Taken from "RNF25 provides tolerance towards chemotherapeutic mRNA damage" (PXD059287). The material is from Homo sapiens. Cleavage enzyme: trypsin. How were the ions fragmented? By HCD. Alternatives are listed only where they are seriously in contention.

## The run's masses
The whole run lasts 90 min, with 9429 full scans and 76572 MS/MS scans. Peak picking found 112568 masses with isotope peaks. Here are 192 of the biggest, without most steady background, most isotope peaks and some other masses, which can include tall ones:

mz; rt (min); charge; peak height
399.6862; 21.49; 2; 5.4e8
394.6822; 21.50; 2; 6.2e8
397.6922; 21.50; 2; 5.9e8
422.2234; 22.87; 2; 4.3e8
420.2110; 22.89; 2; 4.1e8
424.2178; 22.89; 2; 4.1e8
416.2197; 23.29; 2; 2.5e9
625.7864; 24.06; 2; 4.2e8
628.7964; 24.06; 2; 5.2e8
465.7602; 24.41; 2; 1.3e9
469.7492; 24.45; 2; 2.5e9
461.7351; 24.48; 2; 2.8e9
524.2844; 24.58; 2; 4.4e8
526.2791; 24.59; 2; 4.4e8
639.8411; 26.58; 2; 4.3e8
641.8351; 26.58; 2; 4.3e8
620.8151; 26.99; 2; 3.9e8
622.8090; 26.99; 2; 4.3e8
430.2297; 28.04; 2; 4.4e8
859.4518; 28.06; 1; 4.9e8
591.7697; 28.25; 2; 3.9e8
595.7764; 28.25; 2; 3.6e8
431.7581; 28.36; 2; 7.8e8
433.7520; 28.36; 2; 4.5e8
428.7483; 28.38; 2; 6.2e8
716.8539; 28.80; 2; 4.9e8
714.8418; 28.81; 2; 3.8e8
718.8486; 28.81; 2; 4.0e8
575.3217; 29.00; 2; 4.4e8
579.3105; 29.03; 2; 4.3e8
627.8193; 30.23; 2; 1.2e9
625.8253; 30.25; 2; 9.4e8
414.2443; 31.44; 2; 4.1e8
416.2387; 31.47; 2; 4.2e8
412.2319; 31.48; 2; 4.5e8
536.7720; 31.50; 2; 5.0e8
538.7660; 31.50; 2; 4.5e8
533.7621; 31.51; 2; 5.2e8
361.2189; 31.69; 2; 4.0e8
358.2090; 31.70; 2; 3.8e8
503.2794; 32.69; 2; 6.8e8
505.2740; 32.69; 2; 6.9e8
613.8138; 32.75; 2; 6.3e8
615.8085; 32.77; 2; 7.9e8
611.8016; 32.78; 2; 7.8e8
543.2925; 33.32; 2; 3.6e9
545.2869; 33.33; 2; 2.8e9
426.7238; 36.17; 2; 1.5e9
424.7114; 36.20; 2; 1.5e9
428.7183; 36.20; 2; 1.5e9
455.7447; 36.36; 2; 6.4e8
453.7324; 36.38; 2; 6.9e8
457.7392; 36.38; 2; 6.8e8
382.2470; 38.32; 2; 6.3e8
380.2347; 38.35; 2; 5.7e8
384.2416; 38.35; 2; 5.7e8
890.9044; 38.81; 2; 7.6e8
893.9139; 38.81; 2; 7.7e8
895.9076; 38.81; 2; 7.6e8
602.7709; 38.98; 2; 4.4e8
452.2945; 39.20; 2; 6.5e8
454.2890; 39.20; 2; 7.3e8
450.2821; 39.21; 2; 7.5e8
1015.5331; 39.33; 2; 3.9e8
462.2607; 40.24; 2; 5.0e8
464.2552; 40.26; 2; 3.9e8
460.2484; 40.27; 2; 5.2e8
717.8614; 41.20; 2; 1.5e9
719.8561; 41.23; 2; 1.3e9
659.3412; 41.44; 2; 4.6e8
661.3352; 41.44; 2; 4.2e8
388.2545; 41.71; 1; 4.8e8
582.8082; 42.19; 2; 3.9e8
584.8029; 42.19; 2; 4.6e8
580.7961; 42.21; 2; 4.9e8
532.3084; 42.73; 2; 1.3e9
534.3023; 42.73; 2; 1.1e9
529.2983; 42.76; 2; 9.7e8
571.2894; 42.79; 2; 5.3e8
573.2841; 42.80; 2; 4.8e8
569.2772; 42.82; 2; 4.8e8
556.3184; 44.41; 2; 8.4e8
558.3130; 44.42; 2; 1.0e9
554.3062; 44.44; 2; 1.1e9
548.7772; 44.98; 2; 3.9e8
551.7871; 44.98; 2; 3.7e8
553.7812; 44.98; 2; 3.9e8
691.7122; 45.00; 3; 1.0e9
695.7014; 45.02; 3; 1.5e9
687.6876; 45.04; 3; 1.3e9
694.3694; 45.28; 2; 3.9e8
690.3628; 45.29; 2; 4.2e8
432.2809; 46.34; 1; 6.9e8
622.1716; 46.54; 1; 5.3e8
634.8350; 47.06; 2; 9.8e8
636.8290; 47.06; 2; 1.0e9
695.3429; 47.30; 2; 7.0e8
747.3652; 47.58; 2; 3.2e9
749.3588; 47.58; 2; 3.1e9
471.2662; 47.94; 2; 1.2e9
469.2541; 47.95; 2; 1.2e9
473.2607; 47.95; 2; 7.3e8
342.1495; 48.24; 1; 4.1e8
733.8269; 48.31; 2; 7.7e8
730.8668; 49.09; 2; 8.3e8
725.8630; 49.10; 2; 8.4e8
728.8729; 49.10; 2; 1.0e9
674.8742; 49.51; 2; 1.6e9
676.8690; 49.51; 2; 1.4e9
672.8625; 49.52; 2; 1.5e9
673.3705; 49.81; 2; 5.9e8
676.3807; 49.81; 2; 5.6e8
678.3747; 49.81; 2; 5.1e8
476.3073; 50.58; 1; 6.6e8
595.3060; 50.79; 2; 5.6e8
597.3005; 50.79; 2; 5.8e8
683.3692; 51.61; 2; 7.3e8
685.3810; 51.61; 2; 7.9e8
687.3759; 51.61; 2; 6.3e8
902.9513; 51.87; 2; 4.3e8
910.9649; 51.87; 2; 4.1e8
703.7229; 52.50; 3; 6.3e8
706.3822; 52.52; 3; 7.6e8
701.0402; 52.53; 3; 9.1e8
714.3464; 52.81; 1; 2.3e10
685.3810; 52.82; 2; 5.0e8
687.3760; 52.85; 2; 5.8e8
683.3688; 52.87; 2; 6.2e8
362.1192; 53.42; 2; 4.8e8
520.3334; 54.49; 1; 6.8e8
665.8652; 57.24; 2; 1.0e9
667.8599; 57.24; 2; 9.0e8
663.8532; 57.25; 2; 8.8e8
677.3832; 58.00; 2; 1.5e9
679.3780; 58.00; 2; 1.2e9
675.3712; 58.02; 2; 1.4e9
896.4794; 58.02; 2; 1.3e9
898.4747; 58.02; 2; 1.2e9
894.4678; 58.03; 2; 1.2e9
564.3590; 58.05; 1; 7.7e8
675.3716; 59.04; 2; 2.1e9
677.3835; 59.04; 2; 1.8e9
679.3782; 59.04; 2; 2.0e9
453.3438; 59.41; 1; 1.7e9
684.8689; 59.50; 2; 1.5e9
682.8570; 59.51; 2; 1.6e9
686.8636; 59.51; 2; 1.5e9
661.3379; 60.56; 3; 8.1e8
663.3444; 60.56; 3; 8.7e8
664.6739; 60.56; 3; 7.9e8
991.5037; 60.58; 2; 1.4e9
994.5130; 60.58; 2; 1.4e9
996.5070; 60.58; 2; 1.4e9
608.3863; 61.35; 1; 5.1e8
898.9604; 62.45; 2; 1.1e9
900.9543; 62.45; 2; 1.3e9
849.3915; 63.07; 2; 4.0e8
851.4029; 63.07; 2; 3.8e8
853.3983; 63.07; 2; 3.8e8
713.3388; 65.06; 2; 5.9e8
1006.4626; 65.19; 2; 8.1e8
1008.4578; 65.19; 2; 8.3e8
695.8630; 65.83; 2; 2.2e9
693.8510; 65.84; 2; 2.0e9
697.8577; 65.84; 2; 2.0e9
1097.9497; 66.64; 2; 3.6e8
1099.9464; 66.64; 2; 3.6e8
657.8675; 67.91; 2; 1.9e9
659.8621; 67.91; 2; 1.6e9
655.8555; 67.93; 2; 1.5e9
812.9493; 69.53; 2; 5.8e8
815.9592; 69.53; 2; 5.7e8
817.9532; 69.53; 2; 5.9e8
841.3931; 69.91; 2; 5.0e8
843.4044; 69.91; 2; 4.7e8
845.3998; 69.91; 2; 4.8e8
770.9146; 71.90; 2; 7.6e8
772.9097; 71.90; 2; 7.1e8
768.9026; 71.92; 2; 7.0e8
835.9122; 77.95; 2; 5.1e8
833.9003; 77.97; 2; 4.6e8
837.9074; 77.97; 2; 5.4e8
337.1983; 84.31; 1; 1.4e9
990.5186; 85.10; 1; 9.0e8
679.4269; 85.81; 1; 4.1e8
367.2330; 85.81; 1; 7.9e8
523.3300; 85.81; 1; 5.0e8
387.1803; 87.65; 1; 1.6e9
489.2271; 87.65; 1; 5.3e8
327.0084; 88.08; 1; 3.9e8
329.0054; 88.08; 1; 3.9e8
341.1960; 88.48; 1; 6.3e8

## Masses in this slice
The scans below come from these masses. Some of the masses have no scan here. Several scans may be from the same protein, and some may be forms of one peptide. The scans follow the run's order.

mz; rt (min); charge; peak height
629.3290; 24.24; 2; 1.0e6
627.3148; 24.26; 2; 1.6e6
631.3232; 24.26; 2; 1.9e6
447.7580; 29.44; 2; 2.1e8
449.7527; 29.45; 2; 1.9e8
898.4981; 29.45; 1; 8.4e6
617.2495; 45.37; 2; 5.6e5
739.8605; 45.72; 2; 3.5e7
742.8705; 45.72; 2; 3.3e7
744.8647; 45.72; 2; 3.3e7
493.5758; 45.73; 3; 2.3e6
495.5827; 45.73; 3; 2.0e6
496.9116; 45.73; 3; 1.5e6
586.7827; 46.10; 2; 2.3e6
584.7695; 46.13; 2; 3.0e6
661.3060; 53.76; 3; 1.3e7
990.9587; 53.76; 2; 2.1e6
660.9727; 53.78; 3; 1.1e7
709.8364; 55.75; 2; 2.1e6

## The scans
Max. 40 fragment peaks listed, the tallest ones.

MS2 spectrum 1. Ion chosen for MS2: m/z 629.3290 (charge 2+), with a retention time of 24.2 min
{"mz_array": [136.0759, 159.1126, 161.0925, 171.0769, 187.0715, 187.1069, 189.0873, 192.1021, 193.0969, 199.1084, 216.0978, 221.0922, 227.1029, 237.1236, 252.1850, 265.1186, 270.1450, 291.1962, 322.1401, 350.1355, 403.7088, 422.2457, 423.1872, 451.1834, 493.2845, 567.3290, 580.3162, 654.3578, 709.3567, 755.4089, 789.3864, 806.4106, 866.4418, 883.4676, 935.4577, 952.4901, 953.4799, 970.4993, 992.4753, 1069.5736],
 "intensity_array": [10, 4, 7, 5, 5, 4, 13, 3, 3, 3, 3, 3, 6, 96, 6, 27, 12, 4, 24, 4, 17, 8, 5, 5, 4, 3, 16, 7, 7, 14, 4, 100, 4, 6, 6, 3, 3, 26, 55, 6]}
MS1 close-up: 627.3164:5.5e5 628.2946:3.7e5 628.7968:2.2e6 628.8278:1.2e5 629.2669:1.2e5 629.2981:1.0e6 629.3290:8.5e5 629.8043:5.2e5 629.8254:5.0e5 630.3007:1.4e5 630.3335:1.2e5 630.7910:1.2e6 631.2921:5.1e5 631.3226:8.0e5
Ranking:
  TSVSQTSSLDTK[Label:2H(4)] - 99%
Protein: Rhotekin-2 (RTKN2, Q8IZC4)
Fragment assignments: a(2)+ 161.0925, b(2)-H2O+ 171.0769, b(2)+ 189.0873, y(2)+ 252.1850, b(3)-H2O+ 270.1450, y(5)+ 567.3290, y(6)+ 654.3578, y(7)+ 755.4089, y(8)-NH3+ 866.4418, y(8)+ 883.4676, y(9)-H2O+ 952.4901, y(9)-NH3+ 953.4799, y(9)+ 970.4993, y(10)+ 1069.5736

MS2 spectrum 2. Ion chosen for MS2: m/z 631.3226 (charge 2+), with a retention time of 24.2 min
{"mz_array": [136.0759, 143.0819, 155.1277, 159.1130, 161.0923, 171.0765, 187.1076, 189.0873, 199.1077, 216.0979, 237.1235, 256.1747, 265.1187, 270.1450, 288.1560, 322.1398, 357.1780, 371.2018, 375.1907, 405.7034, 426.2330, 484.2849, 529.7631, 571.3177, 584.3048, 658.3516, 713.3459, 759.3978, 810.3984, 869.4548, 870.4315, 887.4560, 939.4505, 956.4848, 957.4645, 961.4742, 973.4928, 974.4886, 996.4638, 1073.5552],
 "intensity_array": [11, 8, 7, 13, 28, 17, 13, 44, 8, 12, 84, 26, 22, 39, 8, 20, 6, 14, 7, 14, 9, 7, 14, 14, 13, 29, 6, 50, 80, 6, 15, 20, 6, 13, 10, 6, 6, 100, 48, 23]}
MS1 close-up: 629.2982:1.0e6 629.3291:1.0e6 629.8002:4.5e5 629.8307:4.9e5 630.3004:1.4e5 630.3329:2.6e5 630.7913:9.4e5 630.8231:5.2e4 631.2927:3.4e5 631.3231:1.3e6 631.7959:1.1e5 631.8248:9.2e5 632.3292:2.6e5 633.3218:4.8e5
Relative to scan 1, this peptide measures about 3.99 Da heavier. Recurring here: that scan's b(2)+. Shifted by that mass: that scan's y(2)+ to 256.1747, y(5)+ to 571.3177, y(6)+ to 658.3516, y(7)+ to 759.3978, y(8)+ to 887.4560.
Ranking:
  TSVSQTSSLDTK[Label:13C(6)15N(2)] - 99%
Protein: Rhotekin-2 (RTKN2, Q8IZC4)
Fragment assignments: y(1)+ 155.1277, internal SV-CO 159.1130, a(2)+ 161.0923, b(2)-H2O+ 171.0765, internal SV 187.1076, b(2)+ 189.0873, internal SQ 216.0979, y(2)+ 256.1747, b(3)-H2O+ 270.1450, b(3)+ 288.1560, b(4)-H2O+ 357.1780, y(3)+ 371.2018, b(4)+ 375.1907, y(4)+ 484.2849, y(5)+ 571.3177, y(6)+ 658.3516, y(7)+ 759.3978, y(8)-NH3+ 870.4315, y(8)+ 887.4560, y(9)-H2O+ 956.4848, y(9)-NH3+ 957.4645, y(9)+ 974.4886, y(10)+ 1073.5552

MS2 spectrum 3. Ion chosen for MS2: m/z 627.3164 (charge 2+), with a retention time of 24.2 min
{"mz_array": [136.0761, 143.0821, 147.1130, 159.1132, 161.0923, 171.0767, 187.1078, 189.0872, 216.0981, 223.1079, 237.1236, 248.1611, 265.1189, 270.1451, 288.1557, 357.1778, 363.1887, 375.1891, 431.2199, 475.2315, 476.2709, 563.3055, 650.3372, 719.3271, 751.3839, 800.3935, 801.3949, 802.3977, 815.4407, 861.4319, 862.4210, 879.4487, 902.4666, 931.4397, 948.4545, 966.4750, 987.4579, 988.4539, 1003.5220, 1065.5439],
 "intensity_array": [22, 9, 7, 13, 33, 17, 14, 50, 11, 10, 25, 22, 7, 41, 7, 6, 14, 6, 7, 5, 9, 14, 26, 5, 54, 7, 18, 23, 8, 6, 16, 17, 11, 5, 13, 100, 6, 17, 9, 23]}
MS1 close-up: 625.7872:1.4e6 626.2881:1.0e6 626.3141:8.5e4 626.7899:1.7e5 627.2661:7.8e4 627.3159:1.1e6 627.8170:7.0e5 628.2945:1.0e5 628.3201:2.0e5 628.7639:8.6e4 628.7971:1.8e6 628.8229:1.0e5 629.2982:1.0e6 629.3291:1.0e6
Compared with scan 1, the neutral mass is about 4.03 Da lighter. The peaks in common include that scan's b(2)+. Moved by the same mass: scan 1's y(2)+ to 248.1611, y(5)+ to 563.3055, y(6)+ to 650.3372, y(7)+ to 751.3839, y(8)+ to 879.4487.
Ranking:
  TSVSQTSSLDTK - 99%
Protein: Rhotekin-2 (RTKN2, Q8IZC4)
Fragment assignments: y(1)+ 147.1130, internal SV-CO 159.1132, a(2)+ 161.0923, b(2)-H2O+ 171.0767, internal SV 187.1078, b(2)+ 189.0872, internal SQ 216.0981, y(2)+ 248.1611, b(3)-H2O+ 270.1451, b(3)+ 288.1557, b(4)-H2O+ 357.1778, y(3)+ 363.1887, b(4)+ 375.1891, y(8)-H2O++ 431.2199, y(9)-NH3++ 475.2315, y(4)+ 476.2709, y(5)+ 563.3055, y(6)+ 650.3372, y(7)+ 751.3839, y(8)-H2O+ 861.4319, y(8)-NH3+ 862.4210, y(8)+ 879.4487, y(9)+ 966.4750, b(10)-H2O+ 988.4539, y(10)+ 1065.5439

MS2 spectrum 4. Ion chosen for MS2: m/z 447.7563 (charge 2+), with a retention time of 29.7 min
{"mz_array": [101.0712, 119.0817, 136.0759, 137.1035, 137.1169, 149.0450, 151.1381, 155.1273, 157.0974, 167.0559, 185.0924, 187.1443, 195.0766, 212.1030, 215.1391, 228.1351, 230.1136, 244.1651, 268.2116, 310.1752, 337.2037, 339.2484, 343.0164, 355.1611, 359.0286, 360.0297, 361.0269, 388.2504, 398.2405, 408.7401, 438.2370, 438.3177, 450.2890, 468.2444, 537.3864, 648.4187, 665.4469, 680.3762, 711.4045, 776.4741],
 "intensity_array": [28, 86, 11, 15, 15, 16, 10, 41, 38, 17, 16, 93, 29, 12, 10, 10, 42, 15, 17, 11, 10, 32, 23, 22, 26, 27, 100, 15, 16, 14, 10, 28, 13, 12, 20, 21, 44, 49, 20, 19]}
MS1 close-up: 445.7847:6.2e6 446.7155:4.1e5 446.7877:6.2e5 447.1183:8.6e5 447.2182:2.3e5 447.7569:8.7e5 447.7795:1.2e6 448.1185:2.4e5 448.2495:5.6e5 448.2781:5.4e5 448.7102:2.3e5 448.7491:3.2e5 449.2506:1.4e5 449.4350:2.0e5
Ranking:
  TITELGEK[Label:2H(4)] - 50%
Protein: Dihydrolipoyllysine-residue succinyltransferase component of 2-oxoglutarate dehydrogenase complex, mitochondrial (DLST, P36957), if the peptide is right
Fragment assignments: y(1)+ 151.1381, a(2)+ 187.1443, b(2)+ 215.1391, y(3)+ 337.2037, y(4)+ 450.2890, y(6)+ 680.3762

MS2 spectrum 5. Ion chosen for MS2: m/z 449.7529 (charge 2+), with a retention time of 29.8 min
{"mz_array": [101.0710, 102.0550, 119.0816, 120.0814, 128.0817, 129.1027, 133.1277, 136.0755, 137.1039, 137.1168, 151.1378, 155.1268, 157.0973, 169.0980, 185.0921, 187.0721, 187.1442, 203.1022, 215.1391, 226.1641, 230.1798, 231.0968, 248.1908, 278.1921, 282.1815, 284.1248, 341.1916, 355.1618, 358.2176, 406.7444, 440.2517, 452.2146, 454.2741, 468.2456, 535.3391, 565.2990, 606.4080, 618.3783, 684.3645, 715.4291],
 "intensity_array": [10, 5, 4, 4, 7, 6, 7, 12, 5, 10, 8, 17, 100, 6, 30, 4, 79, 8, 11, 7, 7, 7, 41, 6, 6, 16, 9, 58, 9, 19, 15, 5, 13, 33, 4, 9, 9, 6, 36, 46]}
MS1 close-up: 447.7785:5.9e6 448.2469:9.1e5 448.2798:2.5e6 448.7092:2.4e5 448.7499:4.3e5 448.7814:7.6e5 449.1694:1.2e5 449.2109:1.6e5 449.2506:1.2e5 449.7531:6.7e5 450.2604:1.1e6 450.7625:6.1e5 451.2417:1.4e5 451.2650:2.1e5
Ranking:
  TITELGEK[Label:13C(6)15N(2)] - 98%
Protein: Dihydrolipoyllysine-residue succinyltransferase component of 2-oxoglutarate dehydrogenase complex, mitochondrial (DLST, P36957)
Fragment assignments: Imm-E 102.0550, y(1)-H2O+ 137.1168, y(1)+ 155.1268, a(2)+ 187.1442, b(2)+ 215.1391, y(3)+ 341.1916, y(4)+ 454.2741, y(6)+ 684.3645

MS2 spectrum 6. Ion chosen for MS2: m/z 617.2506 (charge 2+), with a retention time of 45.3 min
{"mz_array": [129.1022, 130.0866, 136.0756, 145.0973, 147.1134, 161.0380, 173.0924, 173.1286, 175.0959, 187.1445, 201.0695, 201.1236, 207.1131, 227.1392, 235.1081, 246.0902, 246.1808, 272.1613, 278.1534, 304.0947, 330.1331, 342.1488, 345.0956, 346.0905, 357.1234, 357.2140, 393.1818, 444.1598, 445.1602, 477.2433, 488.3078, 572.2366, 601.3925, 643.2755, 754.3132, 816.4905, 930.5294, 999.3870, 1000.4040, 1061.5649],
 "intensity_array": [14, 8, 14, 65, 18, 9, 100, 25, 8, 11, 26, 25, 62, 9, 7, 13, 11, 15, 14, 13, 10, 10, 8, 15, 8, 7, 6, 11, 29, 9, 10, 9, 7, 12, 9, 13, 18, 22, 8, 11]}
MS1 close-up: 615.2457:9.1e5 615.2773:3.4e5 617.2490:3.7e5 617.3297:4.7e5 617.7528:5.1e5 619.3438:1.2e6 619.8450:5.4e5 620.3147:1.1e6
Ranking:
  SFC[+125.0477]QSYDMK - 90%
Protein: Protein MON2 homolog (MON2, Q7Z3U7)
Fragment assignments: y(1)-H2O+ 129.1022, y(1)-NH3+ 130.0866, Imm-Y 136.0756, y(1)+ 147.1134, a(2)+ 207.1131, b(2)+ 235.1081, y(2)+ 278.1534, y(3)+ 393.1818, b(3)-H2O+ 445.1602, y(5)+ 643.2755, y(6)-NH3+ 754.3132, y(7)+ 999.3870
Likely co-fragmented peptide: TAMNSQILEVK (2+, m/z 617.33): b(2)+ 173.0924, y(2)+ 246.1808, y(4)+ 488.3078, y(5)+ 601.3925, y(8)+ 930.5294, y(9)+ 1061.5649

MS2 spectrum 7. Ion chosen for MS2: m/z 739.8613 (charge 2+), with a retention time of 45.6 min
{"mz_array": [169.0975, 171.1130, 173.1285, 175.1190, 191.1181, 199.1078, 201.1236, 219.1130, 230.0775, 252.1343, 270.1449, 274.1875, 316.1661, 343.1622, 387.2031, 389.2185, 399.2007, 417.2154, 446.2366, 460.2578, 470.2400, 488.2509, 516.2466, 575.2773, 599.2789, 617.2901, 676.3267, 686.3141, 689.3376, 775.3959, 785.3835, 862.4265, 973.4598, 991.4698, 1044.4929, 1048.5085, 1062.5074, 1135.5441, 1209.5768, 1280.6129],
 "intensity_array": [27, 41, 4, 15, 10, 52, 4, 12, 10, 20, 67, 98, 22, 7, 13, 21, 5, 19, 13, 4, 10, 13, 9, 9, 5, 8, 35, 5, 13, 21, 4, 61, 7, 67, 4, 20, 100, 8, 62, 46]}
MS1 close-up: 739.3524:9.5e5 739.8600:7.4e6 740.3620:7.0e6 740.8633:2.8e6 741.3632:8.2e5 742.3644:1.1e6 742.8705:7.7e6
Ranking:
  TPAFAESVTEGDVR - 99%
Protein: Dihydrolipoyllysine-residue succinyltransferase component of 2-oxoglutarate dehydrogenase complex, mitochondrial (DLST, P36957)
Fragment assignments: internal PA 169.0975, a(2)+ 171.1130, internal VT-CO 173.1285, y(1)+ 175.1190, internal AF-CO 191.1181, b(2)+ 199.1078, internal VT 201.1236, internal AF 219.1130, b(3)-H2O+ 252.1343, b(3)+ 270.1449, y(2)+ 274.1875, internal PAF 316.1661, internal PAFA 387.2031, y(3)+ 389.2185, b(4)-H2O+ 399.2007, b(4)+ 417.2154, y(4)+ 446.2366, a(5)+ 460.2578, b(5)-H2O+ 470.2400, b(5)+ 488.2509, internal PAFAE 516.2466, y(5)+ 575.2773, b(6)-H2O+ 599.2789, b(6)+ 617.2901, y(6)+ 676.3267, b(7)-H2O+ 686.3141, y(13)++ 689.3376, y(7)+ 775.3959, b(8)-H2O+ 785.3835, y(8)+ 862.4265, y(9)-H2O+ 973.4598, y(9)+ 991.4698, y(10)-H2O+ 1044.4929, y(10)+ 1062.5074, y(11)+ 1209.5768, y(12)+ 1280.6129

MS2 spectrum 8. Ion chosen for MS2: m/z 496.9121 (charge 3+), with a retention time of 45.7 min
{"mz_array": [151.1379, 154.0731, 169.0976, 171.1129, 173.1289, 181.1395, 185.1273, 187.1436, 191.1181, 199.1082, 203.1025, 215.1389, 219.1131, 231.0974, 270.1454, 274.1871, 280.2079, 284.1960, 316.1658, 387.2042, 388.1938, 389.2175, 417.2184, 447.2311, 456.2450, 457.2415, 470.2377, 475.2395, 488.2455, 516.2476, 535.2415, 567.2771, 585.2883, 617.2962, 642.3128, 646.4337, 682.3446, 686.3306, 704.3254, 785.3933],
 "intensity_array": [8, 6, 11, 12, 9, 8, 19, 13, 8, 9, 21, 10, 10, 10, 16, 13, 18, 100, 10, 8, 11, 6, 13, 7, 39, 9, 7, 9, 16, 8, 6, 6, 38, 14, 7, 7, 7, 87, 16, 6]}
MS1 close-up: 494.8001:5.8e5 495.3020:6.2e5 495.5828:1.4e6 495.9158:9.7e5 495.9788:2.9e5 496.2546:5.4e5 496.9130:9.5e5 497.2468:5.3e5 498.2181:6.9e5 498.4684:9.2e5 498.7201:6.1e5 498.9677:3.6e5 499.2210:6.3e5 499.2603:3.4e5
Compared with scan 7, this peptide measures about 10.01 Da heavier. The peaks in common include scan 7's b(2)+, b(3)+, b(4)+ and b(6)+. Moved by the same mass: that scan's y(1)+ to 185.1273, y(2)+ to 284.1960, y(4)+ to 456.2450, y(5)+ to 585.2883, y(6)+ to 686.3306.
Ranking:
  TPAFAESVTEGDVR[Label:13C(6)15N(4)] - 99%
Protein: Dihydrolipoyllysine-residue succinyltransferase component of 2-oxoglutarate dehydrogenase complex, mitochondrial (DLST, P36957)
Fragment assignments: internal PA 169.0976, a(2)+ 171.1129, y(1)+ 185.1273, internal AF-CO 191.1181, b(2)+ 199.1082, internal TE-CO 203.1025, internal AF 219.1131, internal TE 231.0974, b(3)+ 270.1454, y(2)+ 284.1960, internal PAF 316.1658, internal PAFA 387.2042, a(4)+ 389.2175, b(4)+ 417.2184, y(4)+ 456.2450, b(5)-H2O+ 470.2377, internal PAFAE 516.2476, y(5)-H2O+ 567.2771, y(5)+ 585.2883, b(6)+ 617.2962, y(6)+ 686.3306, b(7)+ 704.3254

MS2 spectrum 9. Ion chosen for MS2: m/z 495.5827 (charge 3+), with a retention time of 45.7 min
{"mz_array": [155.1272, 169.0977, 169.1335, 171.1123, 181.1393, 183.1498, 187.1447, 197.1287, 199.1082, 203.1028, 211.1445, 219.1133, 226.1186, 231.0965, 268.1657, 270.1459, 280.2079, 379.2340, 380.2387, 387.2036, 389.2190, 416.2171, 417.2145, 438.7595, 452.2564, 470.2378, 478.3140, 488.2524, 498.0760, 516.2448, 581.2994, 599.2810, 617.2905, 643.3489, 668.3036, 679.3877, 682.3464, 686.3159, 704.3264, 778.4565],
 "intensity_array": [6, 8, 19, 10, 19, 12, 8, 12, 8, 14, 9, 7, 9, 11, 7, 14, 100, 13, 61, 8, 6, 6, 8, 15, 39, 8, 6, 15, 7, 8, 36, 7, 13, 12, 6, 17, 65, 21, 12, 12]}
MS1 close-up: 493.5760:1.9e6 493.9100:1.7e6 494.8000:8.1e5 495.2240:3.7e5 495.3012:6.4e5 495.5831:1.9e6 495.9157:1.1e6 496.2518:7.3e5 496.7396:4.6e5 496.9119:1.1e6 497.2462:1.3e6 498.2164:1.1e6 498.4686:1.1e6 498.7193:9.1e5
Relative to scan 7, this peptide measures about 6.02 Da heavier. Shared peaks include scan 7's b(2)+, b(3)+, b(4)+, b(5)+ and b(6)+. Shifted by that mass: that scan's y(1)+ to 181.1393, y(2)+ to 280.2079, y(4)+ to 452.2564, y(5)+ to 581.2994, y(6)+ to 682.3464.
Ranking:
  TPAFAESVTEGDVR[Label:13C(6)] - 99%
Protein: Dihydrolipoyllysine-residue succinyltransferase component of 2-oxoglutarate dehydrogenase complex, mitochondrial (DLST, P36957)
Fragment assignments: internal PA 169.0977, a(2)+ 171.1123, y(1)+ 181.1393, b(2)+ 199.1082, internal TE-CO 203.1028, internal AF 219.1133, internal TE 231.0965, b(3)+ 270.1459, y(2)+ 280.2079, internal PAFA 387.2036, a(4)+ 389.2190, b(4)+ 417.2145, y(4)+ 452.2564, b(5)-H2O+ 470.2378, b(5)+ 488.2524, internal PAFAE 516.2448, y(5)+ 581.2994, b(6)-H2O+ 599.2810, b(6)+ 617.2905, y(6)+ 682.3464, b(7)-H2O+ 686.3159, b(7)+ 704.3264

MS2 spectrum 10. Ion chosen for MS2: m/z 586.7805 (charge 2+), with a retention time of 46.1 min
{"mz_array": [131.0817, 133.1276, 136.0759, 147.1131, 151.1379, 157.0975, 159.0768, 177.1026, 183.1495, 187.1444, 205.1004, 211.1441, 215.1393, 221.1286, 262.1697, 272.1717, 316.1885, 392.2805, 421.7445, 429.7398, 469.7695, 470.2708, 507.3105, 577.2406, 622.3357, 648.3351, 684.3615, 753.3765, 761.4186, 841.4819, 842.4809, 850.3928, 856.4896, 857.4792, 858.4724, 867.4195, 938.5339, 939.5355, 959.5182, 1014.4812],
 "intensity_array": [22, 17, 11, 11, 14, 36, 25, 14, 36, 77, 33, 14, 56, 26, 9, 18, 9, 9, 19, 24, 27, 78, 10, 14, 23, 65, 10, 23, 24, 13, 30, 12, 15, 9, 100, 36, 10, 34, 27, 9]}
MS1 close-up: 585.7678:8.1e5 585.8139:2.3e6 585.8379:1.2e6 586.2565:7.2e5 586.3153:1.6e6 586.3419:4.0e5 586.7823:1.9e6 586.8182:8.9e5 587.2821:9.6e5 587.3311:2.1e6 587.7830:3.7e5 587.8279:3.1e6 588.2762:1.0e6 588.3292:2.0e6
Ranking:
  TGFNMDDLQK[Label:2H(4)] - 99%
Protein: Protein MON2 homolog (MON2, Q7Z3U7)
Fragment assignments: a(2)+ 131.0817, y(1)-H2O+ 133.1276, y(1)+ 151.1379, b(2)+ 159.0768, y(2)-NH3+ 262.1697, y(3)+ 392.2805, y(4)+ 507.3105, y(5)+ 622.3357, y(6)+ 753.3765, y(7)-NH3+ 850.3928, y(7)+ 867.4195, y(8)+ 1014.4812

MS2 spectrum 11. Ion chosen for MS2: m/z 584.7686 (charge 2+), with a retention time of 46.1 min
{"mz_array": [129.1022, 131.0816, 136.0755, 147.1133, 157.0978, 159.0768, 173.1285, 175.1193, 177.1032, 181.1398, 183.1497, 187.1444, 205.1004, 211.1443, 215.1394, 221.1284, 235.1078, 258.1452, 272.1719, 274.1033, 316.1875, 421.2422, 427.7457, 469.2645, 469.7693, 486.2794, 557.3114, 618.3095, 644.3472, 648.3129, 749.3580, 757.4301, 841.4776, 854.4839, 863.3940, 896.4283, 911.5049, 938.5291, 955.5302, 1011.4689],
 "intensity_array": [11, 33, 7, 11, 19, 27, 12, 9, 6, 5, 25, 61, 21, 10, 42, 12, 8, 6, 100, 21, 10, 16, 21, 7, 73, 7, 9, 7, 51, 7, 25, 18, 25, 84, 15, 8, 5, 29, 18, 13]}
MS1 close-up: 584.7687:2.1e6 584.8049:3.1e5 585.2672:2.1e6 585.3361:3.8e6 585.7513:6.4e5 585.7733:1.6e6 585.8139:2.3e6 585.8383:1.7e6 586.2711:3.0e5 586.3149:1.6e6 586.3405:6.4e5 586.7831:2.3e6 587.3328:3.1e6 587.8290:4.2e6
Compared with scan 10, the neutral mass is about 4.02 Da lighter. The peaks in common include scan 10's b(2)+. Shifted by that mass: that scan's y(1)+ to 147.1133, y(5)+ to 618.3095, y(6)+ to 749.3580, y(7)+ to 863.3940.
Ranking:
  TGFNMDDLQK - 90%
Protein: Protein MON2 homolog (MON2, Q7Z3U7)
Fragment assignments: y(1)-H2O+ 129.1022, a(2)+ 131.0816, y(1)+ 147.1133, b(2)+ 159.0768, y(2)-NH3+ 258.1452, y(5)+ 618.3095, y(6)+ 749.3580, y(7)+ 863.3940

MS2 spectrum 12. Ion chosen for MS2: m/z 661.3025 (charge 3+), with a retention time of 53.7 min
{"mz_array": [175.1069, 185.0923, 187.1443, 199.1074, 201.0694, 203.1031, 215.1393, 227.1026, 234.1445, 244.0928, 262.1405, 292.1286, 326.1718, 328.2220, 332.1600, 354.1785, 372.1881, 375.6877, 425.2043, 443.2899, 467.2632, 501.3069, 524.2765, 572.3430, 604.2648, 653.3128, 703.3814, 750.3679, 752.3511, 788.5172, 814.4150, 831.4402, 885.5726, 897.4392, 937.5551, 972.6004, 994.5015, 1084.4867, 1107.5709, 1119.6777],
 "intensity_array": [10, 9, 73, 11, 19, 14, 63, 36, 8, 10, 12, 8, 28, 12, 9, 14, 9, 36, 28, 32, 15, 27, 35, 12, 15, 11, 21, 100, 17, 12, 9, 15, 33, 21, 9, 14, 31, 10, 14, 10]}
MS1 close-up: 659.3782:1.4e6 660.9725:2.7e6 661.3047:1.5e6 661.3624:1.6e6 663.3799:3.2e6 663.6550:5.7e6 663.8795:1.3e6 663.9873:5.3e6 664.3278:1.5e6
Ranking:
  EK[+114.0429]LGC[+125.0477]QDAFPEVYDK with an M+1 precursor - 55%
  EK[+114.0429]LGC[+125.0477]Q[+0.9840]DAFPEVYDK - 35%
Protein: Delta(24)-sterol reductase (DHCR24, Q15392)
Fragment assignments under the best match: y(2)+ 262.1405, internal PEV 326.1718, b(2)-H2O+ 354.1785, b(2)+ 372.1881, y(6)++ 375.6877, y(3)+ 425.2043, b(3)-H2O+ 467.2632, y(4)+ 524.2765, internal PEVYD 604.2648, y(5)+ 653.3128, y(6)+ 750.3679, y(7)+ 897.4392, b(8)+ 1084.4867

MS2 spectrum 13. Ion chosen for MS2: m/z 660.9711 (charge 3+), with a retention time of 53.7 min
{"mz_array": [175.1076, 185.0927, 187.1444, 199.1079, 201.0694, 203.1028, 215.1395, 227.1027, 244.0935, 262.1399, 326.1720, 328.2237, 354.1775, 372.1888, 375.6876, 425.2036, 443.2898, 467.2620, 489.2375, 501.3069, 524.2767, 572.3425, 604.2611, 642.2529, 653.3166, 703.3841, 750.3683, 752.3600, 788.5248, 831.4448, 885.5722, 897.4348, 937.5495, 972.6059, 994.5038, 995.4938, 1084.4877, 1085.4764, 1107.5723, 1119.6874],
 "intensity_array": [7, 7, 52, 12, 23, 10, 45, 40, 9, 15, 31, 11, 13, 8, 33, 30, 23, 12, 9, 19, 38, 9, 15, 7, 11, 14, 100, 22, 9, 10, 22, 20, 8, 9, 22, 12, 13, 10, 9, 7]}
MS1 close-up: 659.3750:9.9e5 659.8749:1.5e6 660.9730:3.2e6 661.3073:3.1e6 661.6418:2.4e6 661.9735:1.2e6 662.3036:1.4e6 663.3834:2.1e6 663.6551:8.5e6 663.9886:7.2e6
Ranking:
  EK[+114.0429]LGC[+125.0477]QDAFPEVYDK - 90%
Protein: Delta(24)-sterol reductase (DHCR24, Q15392)
Fragment assignments: y(2)+ 262.1399, internal PEV 326.1720, b(2)-H2O+ 354.1775, b(2)+ 372.1888, y(6)++ 375.6876, y(3)+ 425.2036, b(3)-H2O+ 467.2620, internal PEVY 489.2375, y(4)+ 524.2767, internal PEVYD 604.2611, y(5)+ 653.3166, y(6)+ 750.3683, y(7)+ 897.4348

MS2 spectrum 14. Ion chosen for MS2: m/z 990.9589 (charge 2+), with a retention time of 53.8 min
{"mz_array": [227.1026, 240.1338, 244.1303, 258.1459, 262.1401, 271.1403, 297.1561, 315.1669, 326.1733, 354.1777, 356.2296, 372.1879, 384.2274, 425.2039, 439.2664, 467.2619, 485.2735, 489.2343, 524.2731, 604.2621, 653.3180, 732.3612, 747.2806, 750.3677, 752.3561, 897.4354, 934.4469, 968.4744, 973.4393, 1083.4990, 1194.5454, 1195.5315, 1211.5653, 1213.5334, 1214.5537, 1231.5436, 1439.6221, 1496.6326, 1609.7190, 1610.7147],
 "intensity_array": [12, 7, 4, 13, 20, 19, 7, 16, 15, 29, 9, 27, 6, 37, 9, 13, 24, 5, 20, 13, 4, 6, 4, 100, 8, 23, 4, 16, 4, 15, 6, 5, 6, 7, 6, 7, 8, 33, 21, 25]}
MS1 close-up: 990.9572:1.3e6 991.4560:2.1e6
Same neutral mass as scan 13, in a different charge state and at about the same time. The peaks in common include scan 13's b(2)+, y(2)+, y(3)+, y(4)+, y(5)+, y(6)+ and y(7)+.
Ranking:
  EK[+114.0429]LGC[+125.0477]QDAFPEVYDK - 90%
Protein: Delta(24)-sterol reductase (DHCR24, Q15392)
Fragment assignments: internal PE 227.1026, y(2)-H2O+ 244.1303, y(2)+ 262.1401, internal PEV 326.1733, b(2)-H2O+ 354.1777, internal K[+114.0429]L 356.2296, b(2)+ 372.1879, y(3)+ 425.2039, b(3)-H2O+ 467.2619, b(3)+ 485.2735, internal PEVY 489.2343, y(4)+ 524.2731, internal PEVYD 604.2621, y(5)+ 653.3180, y(6)-H2O+ 732.3612, y(6)+ 750.3677, y(7)+ 897.4354, y(8)+ 968.4744, y(9)+ 1083.4990, y(10)-NH3+ 1194.5454, y(10)+ 1211.5653, b(9)-H2O+ 1213.5334, b(9)+ 1231.5436, y(11)+ 1439.6221, y(12)+ 1496.6326, y(13)+ 1609.7190, y(13)+ isotope 1610.7147

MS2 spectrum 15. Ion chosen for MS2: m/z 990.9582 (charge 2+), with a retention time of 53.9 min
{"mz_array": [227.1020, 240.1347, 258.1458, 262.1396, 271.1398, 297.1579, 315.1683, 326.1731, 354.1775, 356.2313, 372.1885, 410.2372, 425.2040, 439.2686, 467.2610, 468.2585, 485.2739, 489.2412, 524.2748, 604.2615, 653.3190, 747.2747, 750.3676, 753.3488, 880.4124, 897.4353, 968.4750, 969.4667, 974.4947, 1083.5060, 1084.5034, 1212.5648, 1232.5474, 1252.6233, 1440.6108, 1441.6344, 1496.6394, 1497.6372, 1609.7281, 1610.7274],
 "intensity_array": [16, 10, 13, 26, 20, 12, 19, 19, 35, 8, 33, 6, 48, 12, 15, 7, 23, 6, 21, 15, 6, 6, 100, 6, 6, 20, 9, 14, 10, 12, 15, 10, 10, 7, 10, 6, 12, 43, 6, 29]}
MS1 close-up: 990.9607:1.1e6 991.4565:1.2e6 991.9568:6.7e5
Same precursor as scan 14 and at about the same time. The peaks in common include that scan's y(4)+, y(5)+, y(6)+, y(7)+, y(8)+, y(9)+, y(12)+ and y(13)+.
Ranking:
  EK[+114.0429]LGC[+125.0477]QDAFPEVYDK - 90%
Protein: Delta(24)-sterol reductase (DHCR24, Q15392)
Fragment assignments: internal PE 227.1020, y(2)+ 262.1396, internal PEV 326.1731, b(2)-H2O+ 354.1775, internal K[+114.0429]L 356.2313, b(2)+ 372.1885, y(3)+ 425.2040, b(3)-H2O+ 467.2610, b(3)+ 485.2739, y(4)+ 524.2748, internal PEVYD 604.2615, y(5)+ 653.3190, y(6)+ 750.3676, b(6)-H2O+ 880.4124, y(7)+ 897.4353, y(8)+ 968.4750, y(9)+ 1083.5060, y(9)+ isotope 1084.5034, b(11)-NH3+ 1440.6108, y(12)+ 1496.6394, y(13)+ 1609.7281

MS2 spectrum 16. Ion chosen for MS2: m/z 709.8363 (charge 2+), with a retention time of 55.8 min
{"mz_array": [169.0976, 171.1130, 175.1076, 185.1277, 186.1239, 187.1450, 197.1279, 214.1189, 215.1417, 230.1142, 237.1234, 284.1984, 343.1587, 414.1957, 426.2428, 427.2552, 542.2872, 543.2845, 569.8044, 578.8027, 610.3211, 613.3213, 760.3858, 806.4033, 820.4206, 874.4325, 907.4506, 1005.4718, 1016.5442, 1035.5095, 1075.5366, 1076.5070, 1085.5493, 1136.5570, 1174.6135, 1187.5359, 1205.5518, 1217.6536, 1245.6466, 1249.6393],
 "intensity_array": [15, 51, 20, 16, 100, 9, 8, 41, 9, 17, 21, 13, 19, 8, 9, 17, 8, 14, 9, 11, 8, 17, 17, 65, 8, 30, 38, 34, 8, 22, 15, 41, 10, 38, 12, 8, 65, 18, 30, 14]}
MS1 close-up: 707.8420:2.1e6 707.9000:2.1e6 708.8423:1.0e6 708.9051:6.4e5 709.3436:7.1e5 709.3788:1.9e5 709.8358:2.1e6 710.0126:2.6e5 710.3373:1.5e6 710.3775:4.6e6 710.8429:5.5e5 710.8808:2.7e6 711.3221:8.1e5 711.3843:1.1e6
Ranking:
  NVEAMNFADIER[Label:13C(6)15N(4)] - 99%
Protein: Dihydrolipoyllysine-residue succinyltransferase component of 2-oxoglutarate dehydrogenase complex, mitochondrial (DLST, P36957)
Fragment assignments: y(1)+ 185.1277, a(2)+ 186.1239, b(2)+ 214.1189, b(3)+ 343.1587, b(4)+ 414.1957, y(3)+ 427.2552, y(4)+ 542.2872, y(5)+ 613.3213, y(6)+ 760.3858, y(7)+ 874.4325, y(8)+ 1005.4718, y(9)+ 1076.5070, y(10)-H2O+ 1187.5359, y(10)+ 1205.5518

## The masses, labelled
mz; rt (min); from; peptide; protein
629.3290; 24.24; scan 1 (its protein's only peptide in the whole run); TSVSQTSSLDTK[Label:2H(4)]; RTKN2 (rests on one peptide)
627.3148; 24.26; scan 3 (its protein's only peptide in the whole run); TSVSQTSSLDTK; RTKN2 (rests on one peptide)
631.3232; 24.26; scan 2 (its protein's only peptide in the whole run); TSVSQTSSLDTK[Label:13C(6)15N(2)]; RTKN2 (rests on one peptide)
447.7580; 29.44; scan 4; TITELGEK[Label:2H(4)] (uncertain); DLST, if the peptide is right
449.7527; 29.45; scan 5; TITELGEK[Label:13C(6)15N(2)]; DLST
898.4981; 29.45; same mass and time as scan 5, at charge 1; TITELGEK[Label:13C(6)15N(2)]; DLST
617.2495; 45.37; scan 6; SFC[+125.0477]QSYDMK; MON2
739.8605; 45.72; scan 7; TPAFAESVTEGDVR; DLST
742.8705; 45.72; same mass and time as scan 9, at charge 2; TPAFAESVTEGDVR[Label:13C(6)]; DLST
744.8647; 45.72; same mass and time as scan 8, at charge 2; TPAFAESVTEGDVR[Label:13C(6)15N(4)]; DLST
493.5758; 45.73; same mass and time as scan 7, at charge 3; TPAFAESVTEGDVR; DLST
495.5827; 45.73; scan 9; TPAFAESVTEGDVR[Label:13C(6)]; DLST
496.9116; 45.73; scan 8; TPAFAESVTEGDVR[Label:13C(6)15N(4)]; DLST
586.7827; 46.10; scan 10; TGFNMDDLQK[Label:2H(4)]; MON2
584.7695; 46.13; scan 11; TGFNMDDLQK; MON2
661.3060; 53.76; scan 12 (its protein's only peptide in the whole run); EK[+114.0429]LGC[+125.0477]QDAFPEVYDK with an M+1 precursor (uncertain); DHCR24 (rests on one peptide)
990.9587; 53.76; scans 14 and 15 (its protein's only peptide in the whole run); EK[+114.0429]LGC[+125.0477]QDAFPEVYDK; DHCR24 (rests on one peptide)
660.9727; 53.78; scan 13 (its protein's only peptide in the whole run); EK[+114.0429]LGC[+125.0477]QDAFPEVYDK; DHCR24 (rests on one peptide)
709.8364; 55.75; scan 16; NVEAMNFADIER[Label:13C(6)15N(4)]; DLST

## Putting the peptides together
- Scans 5, 7, 8, 9 and 16: 3 peptides of Dihydrolipoyllysine-residue succinyltransferase component of 2-oxoglutarate dehydrogenase complex, mitochondrial (DLST, P36957). These scans cover residues 75-88 and 334-353 of its 453 residues. Scan 4 may belong here too.
- Scans 6, 10 and 11: 2 peptides of Protein MON2 homolog (MON2, Q7Z3U7). These scans cover residues 371-379 and 1289-1298 of its 1717 residues.